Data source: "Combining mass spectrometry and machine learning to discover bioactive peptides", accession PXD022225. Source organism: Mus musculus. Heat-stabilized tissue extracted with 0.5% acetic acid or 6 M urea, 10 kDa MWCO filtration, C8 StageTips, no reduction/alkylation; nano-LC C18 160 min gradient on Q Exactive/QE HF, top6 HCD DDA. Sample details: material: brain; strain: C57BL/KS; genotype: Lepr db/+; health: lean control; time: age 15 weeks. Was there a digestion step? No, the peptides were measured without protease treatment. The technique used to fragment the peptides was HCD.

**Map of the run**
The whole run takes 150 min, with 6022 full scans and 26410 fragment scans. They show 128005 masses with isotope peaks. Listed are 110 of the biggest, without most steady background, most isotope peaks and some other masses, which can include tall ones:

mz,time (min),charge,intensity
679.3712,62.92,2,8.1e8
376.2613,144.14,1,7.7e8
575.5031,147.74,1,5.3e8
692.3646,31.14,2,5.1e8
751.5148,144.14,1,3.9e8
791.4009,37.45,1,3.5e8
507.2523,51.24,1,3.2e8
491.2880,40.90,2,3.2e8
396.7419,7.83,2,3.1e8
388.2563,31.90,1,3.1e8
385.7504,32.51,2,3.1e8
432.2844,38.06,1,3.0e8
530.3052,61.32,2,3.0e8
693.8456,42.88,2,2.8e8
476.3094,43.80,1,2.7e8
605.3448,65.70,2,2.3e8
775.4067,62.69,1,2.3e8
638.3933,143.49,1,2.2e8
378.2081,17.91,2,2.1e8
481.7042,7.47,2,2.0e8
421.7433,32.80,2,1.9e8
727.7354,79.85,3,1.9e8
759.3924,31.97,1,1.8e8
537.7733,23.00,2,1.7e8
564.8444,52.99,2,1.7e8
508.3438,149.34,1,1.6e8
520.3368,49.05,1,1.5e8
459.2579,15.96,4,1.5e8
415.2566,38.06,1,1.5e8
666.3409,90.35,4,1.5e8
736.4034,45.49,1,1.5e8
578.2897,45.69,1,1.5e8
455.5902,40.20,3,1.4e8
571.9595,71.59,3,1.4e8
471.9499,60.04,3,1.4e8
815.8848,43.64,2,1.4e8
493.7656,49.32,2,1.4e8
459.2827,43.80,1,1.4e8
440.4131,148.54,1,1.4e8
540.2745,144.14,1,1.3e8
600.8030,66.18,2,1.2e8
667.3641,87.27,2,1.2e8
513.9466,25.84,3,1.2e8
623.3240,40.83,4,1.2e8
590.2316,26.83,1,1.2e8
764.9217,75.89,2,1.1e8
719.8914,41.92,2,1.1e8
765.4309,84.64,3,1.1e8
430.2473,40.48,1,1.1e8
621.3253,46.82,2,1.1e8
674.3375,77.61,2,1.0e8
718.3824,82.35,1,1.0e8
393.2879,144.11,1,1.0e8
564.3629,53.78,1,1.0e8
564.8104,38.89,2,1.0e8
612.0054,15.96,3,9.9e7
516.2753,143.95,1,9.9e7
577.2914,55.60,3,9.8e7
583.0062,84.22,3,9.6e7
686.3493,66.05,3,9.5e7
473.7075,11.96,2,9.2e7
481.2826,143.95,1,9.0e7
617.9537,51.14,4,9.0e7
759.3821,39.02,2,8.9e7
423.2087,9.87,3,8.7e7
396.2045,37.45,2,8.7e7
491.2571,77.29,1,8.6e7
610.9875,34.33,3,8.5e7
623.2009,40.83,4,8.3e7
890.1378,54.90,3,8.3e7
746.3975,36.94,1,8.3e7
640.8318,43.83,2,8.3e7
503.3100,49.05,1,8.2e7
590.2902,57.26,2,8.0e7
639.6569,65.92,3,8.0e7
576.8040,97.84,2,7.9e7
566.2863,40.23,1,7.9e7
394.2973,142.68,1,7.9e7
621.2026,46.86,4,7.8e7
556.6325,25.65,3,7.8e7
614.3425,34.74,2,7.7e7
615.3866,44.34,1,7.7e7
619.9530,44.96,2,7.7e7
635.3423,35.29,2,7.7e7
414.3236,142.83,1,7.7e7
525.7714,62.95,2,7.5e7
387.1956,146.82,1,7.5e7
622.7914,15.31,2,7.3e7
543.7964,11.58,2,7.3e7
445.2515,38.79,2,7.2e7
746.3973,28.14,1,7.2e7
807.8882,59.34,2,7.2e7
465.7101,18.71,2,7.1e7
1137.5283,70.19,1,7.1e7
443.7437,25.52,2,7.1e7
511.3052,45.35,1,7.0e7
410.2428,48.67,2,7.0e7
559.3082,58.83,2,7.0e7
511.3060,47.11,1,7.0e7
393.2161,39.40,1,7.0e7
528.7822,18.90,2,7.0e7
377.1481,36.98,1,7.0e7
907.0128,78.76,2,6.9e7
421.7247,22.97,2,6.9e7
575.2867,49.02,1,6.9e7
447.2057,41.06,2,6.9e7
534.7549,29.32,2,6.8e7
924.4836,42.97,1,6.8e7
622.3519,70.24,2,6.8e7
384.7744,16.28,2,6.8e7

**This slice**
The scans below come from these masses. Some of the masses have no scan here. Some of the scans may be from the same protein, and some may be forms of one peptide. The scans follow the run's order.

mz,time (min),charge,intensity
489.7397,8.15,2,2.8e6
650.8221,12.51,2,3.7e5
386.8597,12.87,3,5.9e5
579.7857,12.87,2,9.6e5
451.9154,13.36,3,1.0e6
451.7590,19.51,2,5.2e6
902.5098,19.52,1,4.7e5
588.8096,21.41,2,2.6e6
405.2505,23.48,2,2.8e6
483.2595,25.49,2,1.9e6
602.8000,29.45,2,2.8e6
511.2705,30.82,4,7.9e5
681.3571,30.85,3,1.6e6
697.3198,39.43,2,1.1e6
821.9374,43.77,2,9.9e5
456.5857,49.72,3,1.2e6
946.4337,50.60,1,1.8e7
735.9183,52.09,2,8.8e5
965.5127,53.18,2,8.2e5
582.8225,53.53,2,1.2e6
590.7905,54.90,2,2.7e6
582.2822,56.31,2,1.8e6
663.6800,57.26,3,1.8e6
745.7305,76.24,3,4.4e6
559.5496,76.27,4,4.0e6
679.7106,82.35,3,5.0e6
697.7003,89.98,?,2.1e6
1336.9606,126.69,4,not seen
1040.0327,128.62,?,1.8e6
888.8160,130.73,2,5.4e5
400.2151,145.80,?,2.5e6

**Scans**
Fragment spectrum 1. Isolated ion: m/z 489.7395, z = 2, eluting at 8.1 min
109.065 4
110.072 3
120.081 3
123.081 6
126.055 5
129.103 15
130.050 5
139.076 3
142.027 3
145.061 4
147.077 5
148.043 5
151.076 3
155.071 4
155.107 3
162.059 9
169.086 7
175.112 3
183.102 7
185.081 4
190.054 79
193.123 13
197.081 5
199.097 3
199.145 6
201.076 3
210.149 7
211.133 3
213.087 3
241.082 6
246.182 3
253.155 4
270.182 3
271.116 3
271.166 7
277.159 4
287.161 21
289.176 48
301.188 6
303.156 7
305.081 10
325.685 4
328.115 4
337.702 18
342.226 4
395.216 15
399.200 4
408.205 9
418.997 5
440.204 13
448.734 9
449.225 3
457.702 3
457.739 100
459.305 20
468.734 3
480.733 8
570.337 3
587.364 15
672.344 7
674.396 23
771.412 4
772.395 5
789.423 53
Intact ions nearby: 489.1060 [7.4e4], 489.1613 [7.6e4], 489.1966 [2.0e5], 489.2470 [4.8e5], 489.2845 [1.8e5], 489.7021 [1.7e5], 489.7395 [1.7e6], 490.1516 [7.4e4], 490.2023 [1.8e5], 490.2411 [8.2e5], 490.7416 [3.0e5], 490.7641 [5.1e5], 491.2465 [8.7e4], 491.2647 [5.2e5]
Match: (+42.01)-M(+15.99)DSQGRKV
Probability correct: 99%
From: Actin-related protein 2 (Actr2, P61161)
Fragment matches:
m/z 162.059: a1
m/z 190.054: b1
m/z 241.082: b2-CH4SO
m/z 246.182: y2
m/z 305.081: b2
m/z 328.115: b3-CH4SO
m/z 337.702: y6 2+
m/z 342.226: int(GRK)
m/z 395.216: y7 2+
m/z 457.739: parent-CH4SO 2+
m/z 459.305: y4
m/z 480.733: parent-H2O 2+
m/z 570.337: y5-NH3
m/z 587.364: y5
m/z 674.396: y6
m/z 771.412: y7-H2O
m/z 772.395: y7-NH3
m/z 789.423: y7

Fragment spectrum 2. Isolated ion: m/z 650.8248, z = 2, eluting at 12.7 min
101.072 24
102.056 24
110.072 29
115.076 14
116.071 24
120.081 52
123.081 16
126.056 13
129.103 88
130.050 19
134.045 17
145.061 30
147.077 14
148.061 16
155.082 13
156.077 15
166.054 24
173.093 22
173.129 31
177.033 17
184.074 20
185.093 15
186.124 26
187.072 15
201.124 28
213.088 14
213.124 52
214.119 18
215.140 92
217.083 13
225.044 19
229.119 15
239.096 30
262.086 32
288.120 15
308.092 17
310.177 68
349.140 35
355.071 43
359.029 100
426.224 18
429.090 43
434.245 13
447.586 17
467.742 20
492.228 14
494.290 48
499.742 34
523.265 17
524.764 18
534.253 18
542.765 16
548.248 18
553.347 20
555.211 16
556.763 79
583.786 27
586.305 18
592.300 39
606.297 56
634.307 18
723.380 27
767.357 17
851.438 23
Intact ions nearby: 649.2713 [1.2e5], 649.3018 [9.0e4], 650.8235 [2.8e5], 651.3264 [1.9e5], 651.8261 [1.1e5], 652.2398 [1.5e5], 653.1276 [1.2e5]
Match: AKDHASIQM(+15.99)NVA
Probability correct: 99%
From: Small ribosomal subunit protein eS21 (Rps21, Q9CQR2)
Fragment matches:
m/z 101.072: imm. Q
m/z 110.072: imm. H
m/z 426.224: b8 2+
m/z 499.742: b9 2+
m/z 523.265: b5
m/z 548.248: b10-NH3 2+
m/z 556.763: b10 2+
m/z 606.297: b11 2+
m/z 723.380: b7
m/z 851.438: b8

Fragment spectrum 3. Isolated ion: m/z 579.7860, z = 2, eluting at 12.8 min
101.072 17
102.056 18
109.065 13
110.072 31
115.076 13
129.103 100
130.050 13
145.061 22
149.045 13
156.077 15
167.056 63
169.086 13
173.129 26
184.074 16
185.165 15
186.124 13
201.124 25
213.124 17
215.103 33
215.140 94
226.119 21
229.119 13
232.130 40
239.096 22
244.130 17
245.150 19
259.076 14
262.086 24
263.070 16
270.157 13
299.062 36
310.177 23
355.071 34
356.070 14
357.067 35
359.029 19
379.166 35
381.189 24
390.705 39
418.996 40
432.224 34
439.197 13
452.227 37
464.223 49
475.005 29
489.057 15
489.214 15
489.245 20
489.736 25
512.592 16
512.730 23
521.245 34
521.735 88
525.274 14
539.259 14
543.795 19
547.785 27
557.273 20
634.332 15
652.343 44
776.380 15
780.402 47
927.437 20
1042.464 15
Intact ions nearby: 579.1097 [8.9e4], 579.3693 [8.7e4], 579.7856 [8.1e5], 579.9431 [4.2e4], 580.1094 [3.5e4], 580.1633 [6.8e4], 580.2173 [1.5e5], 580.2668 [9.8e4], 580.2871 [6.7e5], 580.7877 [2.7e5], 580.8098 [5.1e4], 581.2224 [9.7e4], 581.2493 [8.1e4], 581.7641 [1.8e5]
Match: KDHASIQM(+15.99)NV
Probability correct: 99%
From: Small ribosomal subunit protein eS21 (Rps21, Q9CQR2)
Fragment matches:
m/z 101.072: imm. Q
m/z 110.072: imm. H
m/z 215.103: y2-NH3
m/z 226.119: b2-H2O
m/z 232.130: y2
m/z 244.130: b2
m/z 379.166: y3
m/z 381.189: b3
m/z 390.705: b7 2+
m/z 452.227: b4
m/z 464.223: b8 2+
m/z 489.214: y4-H2O
m/z 512.730: b9-NH3 2+
m/z 521.245: b9 2+
m/z 539.259: b5
m/z 547.785: parent-CH4SO 2+
m/z 634.332: b6-H2O
m/z 652.343: b6
m/z 780.402: b7
m/z 927.437: b8

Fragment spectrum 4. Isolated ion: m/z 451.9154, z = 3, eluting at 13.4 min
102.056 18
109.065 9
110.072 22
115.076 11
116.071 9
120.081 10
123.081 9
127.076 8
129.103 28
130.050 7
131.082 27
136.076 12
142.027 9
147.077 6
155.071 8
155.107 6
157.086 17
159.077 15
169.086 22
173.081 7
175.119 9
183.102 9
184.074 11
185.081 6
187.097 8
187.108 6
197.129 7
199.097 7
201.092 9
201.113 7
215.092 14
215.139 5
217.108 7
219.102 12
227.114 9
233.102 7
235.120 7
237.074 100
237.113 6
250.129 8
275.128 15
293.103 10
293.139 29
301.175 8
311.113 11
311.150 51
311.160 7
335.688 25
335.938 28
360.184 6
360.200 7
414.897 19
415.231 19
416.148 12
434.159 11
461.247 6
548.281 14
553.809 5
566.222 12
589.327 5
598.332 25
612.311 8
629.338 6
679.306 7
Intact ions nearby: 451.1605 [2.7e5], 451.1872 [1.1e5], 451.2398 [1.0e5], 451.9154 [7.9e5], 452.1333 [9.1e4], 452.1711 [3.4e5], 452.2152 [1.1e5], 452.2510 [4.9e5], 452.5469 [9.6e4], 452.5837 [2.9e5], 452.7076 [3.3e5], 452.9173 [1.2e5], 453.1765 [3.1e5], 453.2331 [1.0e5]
Match: SASNRIIAAKDHA
Probability correct: 90%
From: Small ribosomal subunit protein eS21 (Rps21, Q9CQR2)
Fragment matches:
m/z 110.072: imm. H
m/z 131.082: a2
m/z 159.077: b2
m/z 227.114: y2
m/z 589.327: y11-H2O 2+
m/z 598.332: y11 2+
m/z 612.311: y6
m/z 629.338: b6

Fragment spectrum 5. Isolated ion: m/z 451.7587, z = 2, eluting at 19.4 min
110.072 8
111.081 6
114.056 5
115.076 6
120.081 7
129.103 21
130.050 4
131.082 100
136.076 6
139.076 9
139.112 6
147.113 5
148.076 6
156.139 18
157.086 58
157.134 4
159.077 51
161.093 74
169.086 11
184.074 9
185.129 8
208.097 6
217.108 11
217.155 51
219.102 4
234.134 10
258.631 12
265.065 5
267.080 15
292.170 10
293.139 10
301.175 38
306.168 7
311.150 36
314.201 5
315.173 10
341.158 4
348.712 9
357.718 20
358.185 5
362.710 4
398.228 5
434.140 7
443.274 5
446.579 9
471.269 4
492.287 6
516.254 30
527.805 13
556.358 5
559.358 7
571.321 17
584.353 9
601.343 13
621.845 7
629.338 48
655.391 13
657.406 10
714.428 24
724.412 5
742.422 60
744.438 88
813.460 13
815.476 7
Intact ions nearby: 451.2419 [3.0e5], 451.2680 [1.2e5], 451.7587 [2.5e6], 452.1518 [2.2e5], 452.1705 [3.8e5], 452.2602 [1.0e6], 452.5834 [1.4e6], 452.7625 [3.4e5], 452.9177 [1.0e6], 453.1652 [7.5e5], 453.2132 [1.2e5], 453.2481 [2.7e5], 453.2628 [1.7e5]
Compared with scan 4, the neutral mass is about 451.22 Da lighter. The peaks in common include that scan's b2 and b6. Moved by the same mass: scan 4's y6 to 161.093 (y2 here).
Match: SASNRIIAA
Probability correct: 99%
From: Small ribosomal subunit protein eS21 (Rps21, Q9CQR2)
Fragment matches:
m/z 131.082: a2
m/z 157.134: int(IA-CO)
m/z 159.077: b2
m/z 161.093: y2
m/z 185.129: int(IA)
m/z 258.631: b5 2+
m/z 306.168: b6-H2O 2+
m/z 315.173: b6 2+
m/z 358.185: int(SNR)
m/z 362.710: b7-H2O 2+
m/z 398.228: b8-H2O 2+
m/z 471.269: int(SNRI)
m/z 516.254: b5
m/z 601.343: a6
m/z 629.338: b6
m/z 657.406: y6
m/z 714.428: a7
m/z 724.412: b7-H2O
m/z 742.422: b7
m/z 744.438: y7
m/z 813.460: b8
m/z 815.476: y8

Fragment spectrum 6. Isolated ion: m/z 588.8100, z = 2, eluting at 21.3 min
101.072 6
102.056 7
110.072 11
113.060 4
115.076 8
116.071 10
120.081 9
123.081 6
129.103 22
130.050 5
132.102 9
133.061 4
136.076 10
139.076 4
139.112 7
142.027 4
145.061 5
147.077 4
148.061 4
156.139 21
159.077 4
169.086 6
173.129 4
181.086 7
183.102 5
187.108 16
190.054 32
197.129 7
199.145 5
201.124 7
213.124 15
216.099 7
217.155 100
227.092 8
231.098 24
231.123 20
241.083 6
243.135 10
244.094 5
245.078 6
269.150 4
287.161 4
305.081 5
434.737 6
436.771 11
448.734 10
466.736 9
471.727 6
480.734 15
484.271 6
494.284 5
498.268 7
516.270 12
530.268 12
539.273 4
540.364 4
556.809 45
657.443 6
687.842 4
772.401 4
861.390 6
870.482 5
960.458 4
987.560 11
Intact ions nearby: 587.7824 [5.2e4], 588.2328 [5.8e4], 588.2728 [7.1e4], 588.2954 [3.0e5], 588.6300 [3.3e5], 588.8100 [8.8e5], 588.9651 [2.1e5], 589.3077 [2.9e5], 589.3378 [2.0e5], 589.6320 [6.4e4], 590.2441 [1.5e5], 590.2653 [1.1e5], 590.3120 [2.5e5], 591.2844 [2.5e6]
Compared with scan 1, the neutral mass is about 198.14 Da heavier. Recurring here: that scan's b1 and b2. Moved by the same mass, divided by the ion's charge: scan 1's y4 to 657.443 (y6 here), y6 2+ to 436.771 (y8 2+ here), y7 to 987.560 (y9 here), y7 2+ to 494.284 (y9 2+ here).
Match: (+42.01)-M(+15.99)DSQGRKVVV
Probability correct: 99%
From: Actin-related protein 2 (Actr2, P61161)
Fragment matches:
m/z 101.072: imm. Q
m/z 190.054: b1
m/z 199.145: y2-H2O
m/z 217.155: y2
m/z 241.083: b2-CH4SO
m/z 305.081: b2
m/z 436.771: y8 2+
m/z 471.727: b8-H2O 2+
m/z 480.734: b8 2+
m/z 494.284: y9 2+
m/z 530.268: b9 2+
m/z 556.809: parent-CH4SO 2+
m/z 657.443: y6
m/z 861.390: b7
m/z 960.458: b8
m/z 987.560: y9

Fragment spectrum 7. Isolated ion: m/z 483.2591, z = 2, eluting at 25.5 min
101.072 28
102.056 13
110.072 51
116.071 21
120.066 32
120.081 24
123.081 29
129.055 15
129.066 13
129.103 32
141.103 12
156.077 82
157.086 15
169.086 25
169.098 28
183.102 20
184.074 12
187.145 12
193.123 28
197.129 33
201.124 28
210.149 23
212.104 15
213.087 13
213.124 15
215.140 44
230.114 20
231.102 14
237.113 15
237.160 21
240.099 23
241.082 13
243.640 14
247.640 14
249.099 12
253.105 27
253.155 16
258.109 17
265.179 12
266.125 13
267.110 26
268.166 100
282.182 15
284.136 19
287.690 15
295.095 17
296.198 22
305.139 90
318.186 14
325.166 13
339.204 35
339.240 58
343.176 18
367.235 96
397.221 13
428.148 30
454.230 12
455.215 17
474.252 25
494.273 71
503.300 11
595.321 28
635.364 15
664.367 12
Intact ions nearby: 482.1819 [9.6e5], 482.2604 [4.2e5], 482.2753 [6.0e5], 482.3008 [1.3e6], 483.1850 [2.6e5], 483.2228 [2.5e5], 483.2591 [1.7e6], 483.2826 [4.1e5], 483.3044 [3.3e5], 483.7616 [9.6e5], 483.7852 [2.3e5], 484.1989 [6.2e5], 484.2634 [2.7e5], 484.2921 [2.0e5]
Match: QEITPLQH
Probability correct: 99%
From: Microtubule-associated protein 1A (Map1a, Q9QYR6)
Fragment matches:
m/z 101.072: a1
m/z 102.056: imm. E
m/z 110.072: imm. H
m/z 156.077: y1
m/z 230.114: a2
m/z 240.099: b2-H2O
m/z 241.082: b2-NH3
m/z 247.640: y4 2+
m/z 258.109: b2
m/z 266.125: y2-H2O
m/z 267.110: y2-NH3
m/z 284.136: y2
m/z 339.204: int(PLQ)
m/z 397.221: y3
m/z 454.230: b4-H2O
m/z 455.215: b4-NH3
m/z 474.252: parent-H2O 2+
m/z 494.273: y4
m/z 595.321: y5
m/z 664.367: b6-H2O

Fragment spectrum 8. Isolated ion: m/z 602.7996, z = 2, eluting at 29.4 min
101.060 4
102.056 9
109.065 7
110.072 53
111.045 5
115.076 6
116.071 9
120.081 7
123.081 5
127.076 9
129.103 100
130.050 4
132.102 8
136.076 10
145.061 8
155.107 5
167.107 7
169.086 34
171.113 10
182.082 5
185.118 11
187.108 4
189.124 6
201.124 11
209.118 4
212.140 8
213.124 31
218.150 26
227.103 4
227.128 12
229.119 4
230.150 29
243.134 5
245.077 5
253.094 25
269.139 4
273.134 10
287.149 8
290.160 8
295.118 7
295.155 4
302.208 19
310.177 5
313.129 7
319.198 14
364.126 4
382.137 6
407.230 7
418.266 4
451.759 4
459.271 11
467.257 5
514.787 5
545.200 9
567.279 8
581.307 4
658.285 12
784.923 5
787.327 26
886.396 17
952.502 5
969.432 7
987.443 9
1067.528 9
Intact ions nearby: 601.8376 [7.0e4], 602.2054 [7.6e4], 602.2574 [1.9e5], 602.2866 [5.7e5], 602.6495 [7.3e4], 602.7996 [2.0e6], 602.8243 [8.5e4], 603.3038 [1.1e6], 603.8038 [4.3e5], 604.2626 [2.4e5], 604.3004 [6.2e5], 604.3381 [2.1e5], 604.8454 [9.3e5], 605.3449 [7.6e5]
Match: HDEYLEVTKA
Probability correct: 99%
From: Microtubule-associated protein 1A (Map1a, Q9QYR6)
Fragment matches:
m/z 102.056: imm. E
m/z 110.072: imm. H
m/z 136.076: imm. Y
m/z 201.124: y2-NH3
m/z 218.150: y2
m/z 253.094: b2
m/z 319.198: y3
m/z 364.126: b3-H2O
m/z 382.137: b3
m/z 418.266: y4
m/z 545.200: b4
m/z 658.285: b5
m/z 787.327: b6
m/z 886.396: b7
m/z 952.502: y8
m/z 969.432: b8-H2O
m/z 987.443: b8
m/z 1067.528: y9

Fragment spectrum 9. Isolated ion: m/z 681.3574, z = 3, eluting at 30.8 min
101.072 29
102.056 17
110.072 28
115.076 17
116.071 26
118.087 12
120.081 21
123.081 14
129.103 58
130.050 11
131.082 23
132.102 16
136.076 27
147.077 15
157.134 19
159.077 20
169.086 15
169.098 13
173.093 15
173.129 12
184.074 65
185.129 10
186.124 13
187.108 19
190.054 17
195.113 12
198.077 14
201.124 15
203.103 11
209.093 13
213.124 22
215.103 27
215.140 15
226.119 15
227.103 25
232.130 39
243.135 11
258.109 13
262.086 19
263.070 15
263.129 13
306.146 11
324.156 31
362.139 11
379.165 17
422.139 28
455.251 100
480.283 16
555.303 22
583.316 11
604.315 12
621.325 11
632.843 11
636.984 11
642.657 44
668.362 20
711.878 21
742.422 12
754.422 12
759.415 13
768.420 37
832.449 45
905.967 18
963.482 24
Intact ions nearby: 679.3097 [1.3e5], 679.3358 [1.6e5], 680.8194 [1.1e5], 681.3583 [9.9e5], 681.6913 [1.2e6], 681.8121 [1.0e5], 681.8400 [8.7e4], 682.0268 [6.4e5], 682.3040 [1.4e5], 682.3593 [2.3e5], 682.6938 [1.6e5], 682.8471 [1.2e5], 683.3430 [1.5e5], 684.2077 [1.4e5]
Against scan 3, the neutral mass is about 883.49 Da heavier. Shared peaks include scan 3's y2 and y3. Shifted by that mass, divided by the ion's charge: scan 3's b7 2+ to 832.449 (b16 2+ here), b8 2+ to 905.967 (b17 2+ here).
Match: SASNRIIAAKDHASIQM(+15.99)NV
Probability correct: 99%
From: Small ribosomal subunit protein eS21 (Rps21, Q9CQR2)
Fragment matches:
m/z 101.072: imm. Q
m/z 110.072: imm. H
m/z 118.087: y1
m/z 131.082: a2
m/z 159.077: b2
m/z 215.103: y2-NH3
m/z 232.130: y2
m/z 362.139: y3-NH3
m/z 379.165: y3
m/z 555.303: b11-H2O 2+
m/z 632.843: b12 2+
m/z 668.362: b13 2+
m/z 711.878: b14 2+
m/z 742.422: b7
m/z 759.415: b15-H2O 2+
m/z 768.420: b15 2+
m/z 832.449: b16 2+
m/z 905.967: b17 2+

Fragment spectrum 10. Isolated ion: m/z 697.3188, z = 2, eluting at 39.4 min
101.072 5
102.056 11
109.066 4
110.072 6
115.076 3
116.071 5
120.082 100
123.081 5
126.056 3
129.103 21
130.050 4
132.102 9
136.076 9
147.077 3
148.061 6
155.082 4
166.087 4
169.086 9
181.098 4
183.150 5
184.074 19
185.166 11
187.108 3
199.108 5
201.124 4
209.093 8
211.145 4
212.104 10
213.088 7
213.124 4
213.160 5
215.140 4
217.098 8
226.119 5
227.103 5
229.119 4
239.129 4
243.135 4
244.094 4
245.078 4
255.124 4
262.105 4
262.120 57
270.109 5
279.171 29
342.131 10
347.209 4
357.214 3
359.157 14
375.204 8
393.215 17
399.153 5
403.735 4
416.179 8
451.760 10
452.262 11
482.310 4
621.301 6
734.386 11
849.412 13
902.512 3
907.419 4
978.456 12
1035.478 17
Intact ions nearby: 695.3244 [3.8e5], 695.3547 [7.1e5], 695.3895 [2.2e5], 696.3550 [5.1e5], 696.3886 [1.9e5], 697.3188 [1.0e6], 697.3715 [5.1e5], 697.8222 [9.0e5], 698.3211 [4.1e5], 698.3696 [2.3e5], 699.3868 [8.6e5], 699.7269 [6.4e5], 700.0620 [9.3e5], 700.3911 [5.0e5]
Match: RESTFLDEGPNE
Probability correct: 99%
From: Microtubule-associated protein 1A (Map1a, Q9QYR6)
Fragment matches:
m/z 102.056: imm. E
m/z 120.082: imm. F
m/z 130.050: y1-H2O
m/z 148.061: y1
m/z 244.094: y2-H2O
m/z 245.078: y2-NH3
m/z 262.105: y2
m/z 342.131: y3-NH3
m/z 359.157: y3
m/z 399.153: y4-NH3
m/z 416.179: y4
m/z 621.301: b5
m/z 734.386: b6
m/z 849.412: b7
m/z 978.456: b8
m/z 1035.478: b9

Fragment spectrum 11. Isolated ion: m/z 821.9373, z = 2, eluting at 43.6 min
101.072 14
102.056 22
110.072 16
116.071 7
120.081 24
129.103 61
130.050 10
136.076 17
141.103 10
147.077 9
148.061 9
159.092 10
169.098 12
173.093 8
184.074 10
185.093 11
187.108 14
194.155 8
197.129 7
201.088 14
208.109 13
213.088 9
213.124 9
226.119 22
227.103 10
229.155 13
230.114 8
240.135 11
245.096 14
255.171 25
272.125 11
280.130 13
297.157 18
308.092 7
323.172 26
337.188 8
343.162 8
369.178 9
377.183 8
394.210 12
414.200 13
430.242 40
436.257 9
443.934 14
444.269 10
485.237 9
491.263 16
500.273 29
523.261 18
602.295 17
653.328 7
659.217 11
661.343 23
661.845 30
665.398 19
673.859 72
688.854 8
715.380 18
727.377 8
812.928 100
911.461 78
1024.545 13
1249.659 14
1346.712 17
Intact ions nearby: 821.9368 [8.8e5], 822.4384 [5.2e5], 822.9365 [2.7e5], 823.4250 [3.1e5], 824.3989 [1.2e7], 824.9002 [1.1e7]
Match: QPAPPQLPSPAEPRSA
Probability correct: 99%
From: Microtubule-associated protein 1A (Map1a, Q9QYR6)
Fragment matches:
m/z 101.072: a1
m/z 102.056: imm. E
m/z 141.103: int(PA-CO)
m/z 169.098: int(PA)
m/z 173.093: int(AE-CO)
m/z 185.093: int(PS)
m/z 201.088: int(AE)
m/z 208.109: b2-H2O
m/z 226.119: b2
m/z 227.103: int(EP)
m/z 280.130: b3-NH3
m/z 297.157: b3
m/z 323.172: int(PPQ)
m/z 377.183: b4-NH3
m/z 394.210: b4
m/z 430.242: y4
m/z 436.257: int(PPQL)
m/z 491.263: b5
m/z 602.295: b6-NH3
m/z 673.859: y13 2+
m/z 715.380: b7-NH3
m/z 727.377: y7
m/z 812.928: parent-H2O 2+
m/z 911.461: y9
m/z 1024.545: y10
m/z 1249.659: y12
m/z 1346.712: y13

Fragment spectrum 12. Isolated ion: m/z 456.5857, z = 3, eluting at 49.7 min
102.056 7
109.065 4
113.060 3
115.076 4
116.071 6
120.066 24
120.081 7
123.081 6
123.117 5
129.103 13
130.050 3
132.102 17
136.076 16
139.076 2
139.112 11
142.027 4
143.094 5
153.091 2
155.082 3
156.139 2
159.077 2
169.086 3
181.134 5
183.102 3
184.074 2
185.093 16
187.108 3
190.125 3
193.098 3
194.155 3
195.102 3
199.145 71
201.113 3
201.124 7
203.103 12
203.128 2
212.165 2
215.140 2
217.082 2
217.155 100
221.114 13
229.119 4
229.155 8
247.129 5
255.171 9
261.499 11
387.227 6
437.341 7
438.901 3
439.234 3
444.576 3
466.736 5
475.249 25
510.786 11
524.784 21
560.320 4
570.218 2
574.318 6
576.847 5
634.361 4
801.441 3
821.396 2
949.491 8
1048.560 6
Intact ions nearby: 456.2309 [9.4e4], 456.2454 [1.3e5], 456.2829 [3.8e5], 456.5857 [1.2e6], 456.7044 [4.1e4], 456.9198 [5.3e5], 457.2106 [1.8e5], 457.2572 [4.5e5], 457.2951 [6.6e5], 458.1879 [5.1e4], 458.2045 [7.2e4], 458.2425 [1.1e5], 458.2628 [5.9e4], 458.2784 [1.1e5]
Match: KFRGPFTDVVTT
Probability correct: 90%
From: Vesicle-associated membrane protein-associated protein B (Vapb, Q9QY76)
Fragment matches:
m/z 102.056: y1-H2O
m/z 120.066: y1
m/z 120.081: imm. F
m/z 203.103: y2-H2O
m/z 221.114: y2
m/z 466.736: b8-NH3 2+
m/z 475.249: b8 2+
m/z 524.784: b9 2+
m/z 574.318: b10 2+
m/z 949.491: b8
m/z 1048.560: b9

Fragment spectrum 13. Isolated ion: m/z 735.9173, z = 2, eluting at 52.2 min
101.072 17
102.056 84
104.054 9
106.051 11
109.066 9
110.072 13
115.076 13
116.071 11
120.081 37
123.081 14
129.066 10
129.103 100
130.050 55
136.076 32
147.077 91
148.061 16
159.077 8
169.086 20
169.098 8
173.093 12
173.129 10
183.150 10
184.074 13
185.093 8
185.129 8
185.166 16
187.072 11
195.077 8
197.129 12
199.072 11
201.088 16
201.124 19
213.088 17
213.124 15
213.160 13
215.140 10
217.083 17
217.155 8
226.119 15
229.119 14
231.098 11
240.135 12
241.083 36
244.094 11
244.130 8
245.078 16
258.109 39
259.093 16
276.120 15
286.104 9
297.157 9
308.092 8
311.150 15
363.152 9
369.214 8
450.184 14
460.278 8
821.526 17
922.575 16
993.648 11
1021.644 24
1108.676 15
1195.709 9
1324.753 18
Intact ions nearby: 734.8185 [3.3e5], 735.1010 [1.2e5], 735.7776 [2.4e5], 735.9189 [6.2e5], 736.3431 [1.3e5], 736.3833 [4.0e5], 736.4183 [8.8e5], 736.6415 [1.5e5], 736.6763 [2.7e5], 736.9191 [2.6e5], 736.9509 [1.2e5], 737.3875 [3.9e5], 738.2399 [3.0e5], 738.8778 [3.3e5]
Match: IVLREPITVSSEQ
Probability correct: 99%
From: Carbonic anhydrase 2 (Ca2, P00920)
Fragment matches:
m/z 101.072: imm. Q
m/z 102.056: imm. E
m/z 129.066: y1-H2O
m/z 130.050: y1-NH3
m/z 147.077: y1
m/z 185.166: a2
m/z 213.160: b2
m/z 258.109: y2-H2O
m/z 259.093: y2-NH3
m/z 276.120: y2
m/z 363.152: y3
m/z 450.184: y4
m/z 821.526: b7
m/z 922.575: b8
m/z 993.648: a9
m/z 1021.644: b9
m/z 1108.676: b10
m/z 1195.709: b11
m/z 1324.753: b12

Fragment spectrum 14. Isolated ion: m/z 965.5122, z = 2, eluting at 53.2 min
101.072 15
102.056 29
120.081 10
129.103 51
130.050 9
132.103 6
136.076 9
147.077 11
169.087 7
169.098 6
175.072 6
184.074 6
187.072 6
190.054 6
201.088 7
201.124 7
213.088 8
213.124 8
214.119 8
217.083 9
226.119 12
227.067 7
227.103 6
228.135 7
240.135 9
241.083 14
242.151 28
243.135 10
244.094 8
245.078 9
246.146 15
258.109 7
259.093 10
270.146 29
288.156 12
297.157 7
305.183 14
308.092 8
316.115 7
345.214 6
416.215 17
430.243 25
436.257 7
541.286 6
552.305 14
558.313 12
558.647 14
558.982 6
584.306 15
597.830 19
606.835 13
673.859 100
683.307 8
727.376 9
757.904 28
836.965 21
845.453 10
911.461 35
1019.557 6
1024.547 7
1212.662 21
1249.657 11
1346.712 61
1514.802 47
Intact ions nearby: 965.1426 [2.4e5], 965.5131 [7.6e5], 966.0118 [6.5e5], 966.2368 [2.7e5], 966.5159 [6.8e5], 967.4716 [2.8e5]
Compared with scan 11, the neutral mass is about 287.15 Da heavier. Shared peaks include scan 11's y4, y7, y9, y10, y12, y13 and y13 2+. Moved by the same mass: that scan's b3 to 584.306 (b6 here).
Match: SSLQPAPPQLPSPAEPRSA
Probability correct: 99%
From: Microtubule-associated protein 1A (Map1a, Q9QYR6)
Fragment matches:
m/z 101.072: imm. Q
m/z 102.056: imm. E
m/z 147.077: a2
m/z 169.098: int(PA)
m/z 175.072: b2
m/z 201.088: int(AE)
m/z 201.124: int(SL)
m/z 226.119: int(QP)
m/z 227.103: int(EP)
m/z 242.151: int(LQ)
m/z 270.146: b3-H2O
m/z 288.156: b3
m/z 297.157: int(QPA)
m/z 416.215: b4
m/z 430.243: y4
m/z 436.257: int(PPQL)
m/z 584.306: b6
m/z 673.859: y13 2+
m/z 727.376: y7
m/z 757.904: y15 2+
m/z 911.461: y9
m/z 1019.557: b10
m/z 1024.547: y10
m/z 1249.657: y12
m/z 1346.712: y13
m/z 1514.802: y15

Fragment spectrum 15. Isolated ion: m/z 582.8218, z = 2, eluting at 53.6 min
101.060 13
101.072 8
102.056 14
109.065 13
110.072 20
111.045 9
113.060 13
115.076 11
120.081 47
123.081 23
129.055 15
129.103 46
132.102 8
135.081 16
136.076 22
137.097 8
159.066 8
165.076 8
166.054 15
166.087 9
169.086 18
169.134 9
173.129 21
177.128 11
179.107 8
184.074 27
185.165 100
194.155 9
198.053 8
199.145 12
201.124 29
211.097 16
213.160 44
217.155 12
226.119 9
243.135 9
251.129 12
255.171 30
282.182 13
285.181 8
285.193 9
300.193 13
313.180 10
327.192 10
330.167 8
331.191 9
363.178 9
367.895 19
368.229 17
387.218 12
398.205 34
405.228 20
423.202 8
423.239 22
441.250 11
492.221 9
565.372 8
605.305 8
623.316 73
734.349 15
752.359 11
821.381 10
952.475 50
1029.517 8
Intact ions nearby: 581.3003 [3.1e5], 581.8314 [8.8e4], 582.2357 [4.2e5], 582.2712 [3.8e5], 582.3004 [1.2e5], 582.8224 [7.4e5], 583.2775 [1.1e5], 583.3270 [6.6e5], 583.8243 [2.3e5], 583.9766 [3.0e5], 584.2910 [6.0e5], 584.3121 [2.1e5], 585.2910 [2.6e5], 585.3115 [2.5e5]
Match: VLSLEPQHEL
Probability correct: 99%
From: Vesicle-associated membrane protein-associated protein B (Vapb, Q9QY76)
Fragment matches:
m/z 101.072: imm. Q
m/z 102.056: imm. E
m/z 110.072: imm. H
m/z 132.102: y1
m/z 185.165: a2
m/z 213.160: b2
m/z 243.135: y2-H2O
m/z 282.182: b3-H2O
m/z 300.193: b3
m/z 330.167: int(SLE)
m/z 363.178: int(PQH)
m/z 398.205: y3
m/z 492.221: int(EPQH)
m/z 605.305: y5-H2O
m/z 623.316: y5
m/z 734.349: y6-H2O
m/z 752.359: y6
m/z 952.475: y8

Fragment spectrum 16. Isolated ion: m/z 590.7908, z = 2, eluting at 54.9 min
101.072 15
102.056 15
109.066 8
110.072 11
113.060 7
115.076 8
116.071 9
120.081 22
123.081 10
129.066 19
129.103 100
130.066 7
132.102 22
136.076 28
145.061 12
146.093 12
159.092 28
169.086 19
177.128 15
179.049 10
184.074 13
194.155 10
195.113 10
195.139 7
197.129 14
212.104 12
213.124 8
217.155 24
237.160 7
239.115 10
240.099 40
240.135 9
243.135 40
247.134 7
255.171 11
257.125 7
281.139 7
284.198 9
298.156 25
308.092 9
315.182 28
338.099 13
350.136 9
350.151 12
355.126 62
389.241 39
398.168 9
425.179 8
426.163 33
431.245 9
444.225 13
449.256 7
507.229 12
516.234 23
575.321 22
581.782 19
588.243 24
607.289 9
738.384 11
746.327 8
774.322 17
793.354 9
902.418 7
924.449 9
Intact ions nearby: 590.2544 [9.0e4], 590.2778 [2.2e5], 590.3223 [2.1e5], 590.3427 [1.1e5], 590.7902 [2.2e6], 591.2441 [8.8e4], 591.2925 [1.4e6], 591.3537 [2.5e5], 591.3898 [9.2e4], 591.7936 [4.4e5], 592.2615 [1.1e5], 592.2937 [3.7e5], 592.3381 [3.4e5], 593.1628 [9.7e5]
Match: QQDAYWKEL
Probability correct: 99%
From: Microtubule-associated protein 1A (Map1a, Q9QYR6)
Fragment matches:
m/z 101.072: a1
m/z 102.056: imm. E
m/z 132.102: y1
m/z 136.076: imm. Y
m/z 159.092: imm. W
m/z 239.115: b2-H2O
m/z 240.099: b2-NH3
m/z 243.135: y2-H2O
m/z 257.125: b2
m/z 315.182: int(WK)
m/z 350.136: int(DAY)
m/z 350.151: int(YW)
m/z 355.126: b3-NH3
m/z 389.241: y3
m/z 425.179: b4-H2O
m/z 426.163: b4-NH3
m/z 444.225: int(WKE)
m/z 516.234: b8-H2O 2+
m/z 575.321: y4
m/z 581.782: parent-H2O 2+
m/z 588.243: b5-H2O
m/z 607.289: int(YWKE)
m/z 738.384: y5
m/z 774.322: b6-H2O
m/z 902.418: b7-H2O
m/z 924.449: y7

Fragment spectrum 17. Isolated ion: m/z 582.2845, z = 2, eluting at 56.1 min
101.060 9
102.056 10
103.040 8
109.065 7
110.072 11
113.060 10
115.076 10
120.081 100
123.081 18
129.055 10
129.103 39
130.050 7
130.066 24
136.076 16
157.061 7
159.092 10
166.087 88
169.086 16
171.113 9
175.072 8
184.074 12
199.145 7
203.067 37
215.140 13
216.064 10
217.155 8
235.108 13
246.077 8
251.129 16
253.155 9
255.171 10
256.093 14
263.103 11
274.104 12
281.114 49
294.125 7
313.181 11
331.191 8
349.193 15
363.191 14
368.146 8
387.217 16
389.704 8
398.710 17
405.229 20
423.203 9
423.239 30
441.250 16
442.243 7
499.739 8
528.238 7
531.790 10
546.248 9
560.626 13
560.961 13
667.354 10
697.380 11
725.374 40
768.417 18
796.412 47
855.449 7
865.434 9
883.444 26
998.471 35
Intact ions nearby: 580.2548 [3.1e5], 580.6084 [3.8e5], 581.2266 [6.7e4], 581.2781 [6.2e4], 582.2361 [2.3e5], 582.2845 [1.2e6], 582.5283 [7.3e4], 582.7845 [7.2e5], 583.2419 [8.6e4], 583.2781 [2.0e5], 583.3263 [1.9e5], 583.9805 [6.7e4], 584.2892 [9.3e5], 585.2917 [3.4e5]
Match: TPRSPWASDF
Probability correct: 99%
From: Microtubule-associated protein 1A (Map1a, Q9QYR6)
Fragment matches:
m/z 120.081: imm. F
m/z 159.092: imm. W
m/z 166.087: y1
m/z 171.113: a2
m/z 175.072: int(SD-CO)
m/z 203.067: int(SD)
m/z 256.093: int(ASD-H2O)
m/z 263.103: y2-H2O
m/z 274.104: int(ASD)
m/z 281.114: y2
m/z 363.191: b6 2+
m/z 368.146: y3
m/z 389.704: b7-H2O 2+
m/z 398.710: b7 2+
m/z 442.243: b4
m/z 499.739: b9 2+
m/z 697.380: a6
m/z 725.374: b6
m/z 768.417: a7
m/z 796.412: b7
m/z 855.449: a8
m/z 865.434: b8-H2O
m/z 883.444: b8
m/z 998.471: b9

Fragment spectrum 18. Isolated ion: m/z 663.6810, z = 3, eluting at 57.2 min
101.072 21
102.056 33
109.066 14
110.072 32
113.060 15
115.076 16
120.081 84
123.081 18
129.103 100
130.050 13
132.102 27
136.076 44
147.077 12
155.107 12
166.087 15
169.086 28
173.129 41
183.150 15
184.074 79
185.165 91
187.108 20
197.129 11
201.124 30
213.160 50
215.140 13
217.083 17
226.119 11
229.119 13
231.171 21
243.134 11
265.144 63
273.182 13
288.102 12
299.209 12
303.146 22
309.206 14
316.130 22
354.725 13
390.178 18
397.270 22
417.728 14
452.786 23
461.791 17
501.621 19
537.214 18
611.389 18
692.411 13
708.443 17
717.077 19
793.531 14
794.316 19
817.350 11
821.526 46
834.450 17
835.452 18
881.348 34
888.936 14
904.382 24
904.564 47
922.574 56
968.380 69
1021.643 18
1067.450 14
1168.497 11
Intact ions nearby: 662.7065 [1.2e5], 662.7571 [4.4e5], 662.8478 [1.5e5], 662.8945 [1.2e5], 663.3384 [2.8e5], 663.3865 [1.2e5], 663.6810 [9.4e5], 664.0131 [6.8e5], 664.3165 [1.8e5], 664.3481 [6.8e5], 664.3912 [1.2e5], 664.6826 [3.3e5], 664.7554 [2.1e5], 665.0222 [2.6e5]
Relative to scan 13, this peptide measures about 518.20 Da heavier. The peaks in common include scan 13's b2, b7, b8 and b9. Shifted by that mass: that scan's y2 to 794.316 (y6 here), y3 to 881.348 (y7 here), y4 to 968.380 (y8 here).
Match: IVLREPITVSSEQM(+15.99)SHF
Probability correct: 99%
From: Carbonic anhydrase 2 (Ca2, P00920)
Fragment matches:
m/z 101.072: imm. Q
m/z 102.056: imm. E
m/z 110.072: imm. H
m/z 120.081: imm. F
m/z 166.087: y1
m/z 173.129: int(TV-CO)
m/z 185.165: a2
m/z 187.108: int(VS)
m/z 197.129: int(IT-H2O)
m/z 201.124: int(TV)
m/z 213.160: b2
m/z 215.140: int(IT)
m/z 217.083: int(SE)
m/z 303.146: y2
m/z 354.725: b6 2+
m/z 390.178: y3
m/z 452.786: b8-H2O 2+
m/z 461.791: b8 2+
m/z 537.214: y4
m/z 611.389: b5
m/z 708.443: b6
m/z 793.531: a7
m/z 794.316: y6
m/z 817.350: y7-CH4SO
m/z 821.526: b7
m/z 881.348: y7
m/z 888.936: y15 2+
m/z 904.382: y8-CH4SO
m/z 904.564: b8-H2O
m/z 922.574: b8
m/z 968.380: y8
m/z 1021.643: b9
m/z 1067.450: y9
m/z 1168.497: y10

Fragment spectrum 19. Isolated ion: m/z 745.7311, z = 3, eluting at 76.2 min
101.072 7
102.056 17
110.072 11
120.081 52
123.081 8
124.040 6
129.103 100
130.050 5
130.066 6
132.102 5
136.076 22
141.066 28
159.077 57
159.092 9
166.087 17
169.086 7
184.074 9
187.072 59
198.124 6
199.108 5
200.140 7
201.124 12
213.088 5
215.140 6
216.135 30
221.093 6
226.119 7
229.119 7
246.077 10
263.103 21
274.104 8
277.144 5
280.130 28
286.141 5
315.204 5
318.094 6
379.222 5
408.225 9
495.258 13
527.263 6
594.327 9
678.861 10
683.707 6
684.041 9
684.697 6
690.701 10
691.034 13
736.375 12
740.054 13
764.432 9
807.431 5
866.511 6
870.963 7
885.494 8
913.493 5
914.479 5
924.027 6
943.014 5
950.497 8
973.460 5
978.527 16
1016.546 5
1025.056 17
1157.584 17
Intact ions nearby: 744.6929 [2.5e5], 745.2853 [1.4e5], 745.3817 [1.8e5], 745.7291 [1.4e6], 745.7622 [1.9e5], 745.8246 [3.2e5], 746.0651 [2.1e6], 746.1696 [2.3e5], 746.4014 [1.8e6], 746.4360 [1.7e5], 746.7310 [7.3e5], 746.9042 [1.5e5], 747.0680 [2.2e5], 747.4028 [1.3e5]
Match: GESDDSILRLAKADGIVSKNF
Probability correct: 99%
From: Small ribosomal subunit protein eS21 (Rps21, Q9CQR2)
Fragment matches:
m/z 102.056: imm. E
m/z 120.081: imm. F
m/z 159.077: a2
m/z 166.087: y1
m/z 187.072: b2
m/z 198.124: int(SK-H2O)
m/z 200.140: int(AK)
m/z 201.124: int(SI)
m/z 216.135: int(SK)
m/z 263.103: y2-NH3
m/z 274.104: b3
m/z 280.130: y2
m/z 286.141: int(DGI)
m/z 315.204: int(VSK)
m/z 318.094: int(SDD)
m/z 408.225: y3
m/z 495.258: y4
m/z 594.327: y5
m/z 678.861: b13 2+
m/z 683.707: y19 3+
m/z 684.041: y19 3+ M+1
m/z 736.375: b14 2+
m/z 740.054: parent-NH3 3+
m/z 764.432: y7
m/z 866.511: y16 2+
m/z 870.963: b17 2+
m/z 914.479: b18 2+
m/z 924.027: y17 2+
m/z 950.497: y9
m/z 973.460: b9
m/z 978.527: b19 2+
m/z 1016.546: y19-NH3 2+
m/z 1025.056: y19 2+
m/z 1157.584: b11

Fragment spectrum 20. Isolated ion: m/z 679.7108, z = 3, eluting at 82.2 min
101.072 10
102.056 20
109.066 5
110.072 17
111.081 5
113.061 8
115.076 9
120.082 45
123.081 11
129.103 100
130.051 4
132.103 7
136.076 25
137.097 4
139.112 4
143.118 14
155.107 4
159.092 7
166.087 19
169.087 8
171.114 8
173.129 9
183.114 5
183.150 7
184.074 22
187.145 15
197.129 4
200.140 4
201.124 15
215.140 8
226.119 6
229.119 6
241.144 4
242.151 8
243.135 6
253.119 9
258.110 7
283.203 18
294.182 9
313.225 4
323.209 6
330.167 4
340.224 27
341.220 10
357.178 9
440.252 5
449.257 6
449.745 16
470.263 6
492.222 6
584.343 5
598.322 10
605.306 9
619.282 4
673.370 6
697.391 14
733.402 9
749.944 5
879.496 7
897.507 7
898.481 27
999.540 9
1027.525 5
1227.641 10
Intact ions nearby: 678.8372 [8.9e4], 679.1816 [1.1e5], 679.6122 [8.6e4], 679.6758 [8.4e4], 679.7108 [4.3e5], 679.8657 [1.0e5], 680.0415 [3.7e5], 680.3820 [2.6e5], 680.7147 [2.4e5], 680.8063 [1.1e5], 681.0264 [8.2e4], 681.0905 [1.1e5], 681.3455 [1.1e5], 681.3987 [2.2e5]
Match: (+42.01)-AKVEQVLSLEPQHELKF
Probability correct: 99%
From: Vesicle-associated membrane protein-associated protein B (Vapb, Q9QY76)
Fragment matches:
m/z 101.072: imm. Q
m/z 102.056: imm. E
m/z 110.072: imm. H
m/z 120.082: imm. F
m/z 166.087: y1
m/z 171.114: b3 2+
m/z 242.151: b2
m/z 294.182: y2
m/z 313.225: a3
m/z 323.209: b3-H2O
m/z 330.167: int(SLE)
m/z 341.220: b3
m/z 357.178: int(VEQ)
m/z 440.252: b8-H2O 2+
m/z 449.257: b8 2+
m/z 449.745: y7 2+
m/z 470.263: b4
m/z 492.222: int(EPQH)
m/z 598.322: b5
m/z 605.306: int(PQHEL)
m/z 673.370: y5
m/z 697.391: b6
m/z 733.402: int(PQHELK)
m/z 879.496: b8-H2O
m/z 897.507: b8
m/z 898.481: y7
m/z 1027.525: y8
m/z 1227.641: y10

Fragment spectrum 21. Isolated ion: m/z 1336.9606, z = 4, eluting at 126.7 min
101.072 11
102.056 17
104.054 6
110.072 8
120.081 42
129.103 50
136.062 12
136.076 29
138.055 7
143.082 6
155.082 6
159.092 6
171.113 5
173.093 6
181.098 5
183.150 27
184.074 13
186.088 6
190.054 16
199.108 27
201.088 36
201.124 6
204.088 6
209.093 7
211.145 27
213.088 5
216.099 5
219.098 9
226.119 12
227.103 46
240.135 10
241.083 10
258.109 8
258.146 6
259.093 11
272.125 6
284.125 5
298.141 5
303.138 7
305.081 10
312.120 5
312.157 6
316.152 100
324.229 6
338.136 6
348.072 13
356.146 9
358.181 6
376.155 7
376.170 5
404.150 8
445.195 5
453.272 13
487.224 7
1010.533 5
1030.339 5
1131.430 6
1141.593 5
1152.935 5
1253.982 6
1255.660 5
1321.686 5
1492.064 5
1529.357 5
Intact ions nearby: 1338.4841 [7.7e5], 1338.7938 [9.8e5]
Match: not identified

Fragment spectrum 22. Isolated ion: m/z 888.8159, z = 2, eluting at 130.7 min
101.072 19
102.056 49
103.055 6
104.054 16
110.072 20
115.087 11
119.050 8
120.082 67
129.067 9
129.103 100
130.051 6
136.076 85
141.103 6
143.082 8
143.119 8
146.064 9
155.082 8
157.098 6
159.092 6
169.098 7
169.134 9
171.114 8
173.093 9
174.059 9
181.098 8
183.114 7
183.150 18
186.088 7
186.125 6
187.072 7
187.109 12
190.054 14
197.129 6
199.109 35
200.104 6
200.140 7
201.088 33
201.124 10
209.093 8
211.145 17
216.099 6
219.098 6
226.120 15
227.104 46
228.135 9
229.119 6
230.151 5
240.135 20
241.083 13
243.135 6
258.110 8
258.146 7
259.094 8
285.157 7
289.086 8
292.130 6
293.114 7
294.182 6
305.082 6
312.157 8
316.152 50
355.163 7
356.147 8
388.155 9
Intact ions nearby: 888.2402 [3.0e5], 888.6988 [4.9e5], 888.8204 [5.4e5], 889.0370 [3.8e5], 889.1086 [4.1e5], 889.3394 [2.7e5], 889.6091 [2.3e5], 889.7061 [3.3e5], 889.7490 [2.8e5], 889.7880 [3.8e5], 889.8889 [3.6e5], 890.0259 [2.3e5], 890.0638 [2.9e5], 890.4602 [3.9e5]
Match: no peptide assigned

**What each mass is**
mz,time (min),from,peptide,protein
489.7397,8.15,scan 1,(+42.01)-M(+15.99)DSQGRKV,Actr2
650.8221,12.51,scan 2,AKDHASIQM(+15.99)NVA,Rps21
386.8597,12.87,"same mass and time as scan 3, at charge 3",KDHASIQM(+15.99)NV,Rps21
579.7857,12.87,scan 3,KDHASIQM(+15.99)NV,Rps21
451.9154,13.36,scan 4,SASNRIIAAKDHA,Rps21
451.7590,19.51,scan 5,SASNRIIAA,Rps21
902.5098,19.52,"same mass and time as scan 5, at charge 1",SASNRIIAA,Rps21
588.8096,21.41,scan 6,(+42.01)-M(+15.99)DSQGRKVVV,Actr2
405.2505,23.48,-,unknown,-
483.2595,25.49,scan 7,QEITPLQH,Map1a
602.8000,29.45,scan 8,HDEYLEVTKA,Map1a
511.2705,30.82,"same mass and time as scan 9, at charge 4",SASNRIIAAKDHASIQM(+15.99)NV,Rps21
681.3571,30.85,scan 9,SASNRIIAAKDHASIQM(+15.99)NV,Rps21
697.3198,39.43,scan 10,RESTFLDEGPNE,Map1a
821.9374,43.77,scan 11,QPAPPQLPSPAEPRSA,Map1a
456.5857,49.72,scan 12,KFRGPFTDVVTT,Vapb
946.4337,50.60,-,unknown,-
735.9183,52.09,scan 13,IVLREPITVSSEQ,Ca2
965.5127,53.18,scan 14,SSLQPAPPQLPSPAEPRSA,Map1a
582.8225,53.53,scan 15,VLSLEPQHEL,Vapb
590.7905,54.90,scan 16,QQDAYWKEL,Map1a
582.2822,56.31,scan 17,TPRSPWASDF,Map1a
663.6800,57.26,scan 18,IVLREPITVSSEQM(+15.99)SHF,Ca2
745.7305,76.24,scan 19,GESDDSILRLAKADGIVSKNF,Rps21
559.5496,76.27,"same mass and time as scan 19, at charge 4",GESDDSILRLAKADGIVSKNF,Rps21
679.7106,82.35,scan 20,(+42.01)-AKVEQVLSLEPQHELKF,Vapb
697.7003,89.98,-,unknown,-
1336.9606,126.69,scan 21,unknown,-
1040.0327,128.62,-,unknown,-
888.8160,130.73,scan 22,unknown,-
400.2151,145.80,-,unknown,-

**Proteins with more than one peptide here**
- Scans 1 and 6: 2 peptides of Actin-related protein 2 (Actr2, P61161). These scans cover residues 1-10 of its 394 residues.
- Scans 2, 3, 4, 5, 9 and 19: 6 peptides of Small ribosomal subunit protein eS21 (Rps21, Q9CQR2). These scans cover residues 18-37 and 63-83 of its 83 residues.
- Scans 7, 8, 10, 11, 14, 16 and 17: 7 peptides of Microtubule-associated protein 1A (Map1a, Q9QYR6). These scans cover residues 1664-1672, 1697-1726, 2145-2163 and 2188-2197 of its 2776 residues.
- Scans 12, 15 and 20: 3 peptides of Vesicle-associated membrane protein-associated protein B (Vapb, Q9QY76). These scans cover residues 2-28 of its 243 residues.
- Scans 13 and 18: 2 peptides of Carbonic anhydrase 2 (Ca2, P00920). These scans cover residues 209-225 of its 260 residues.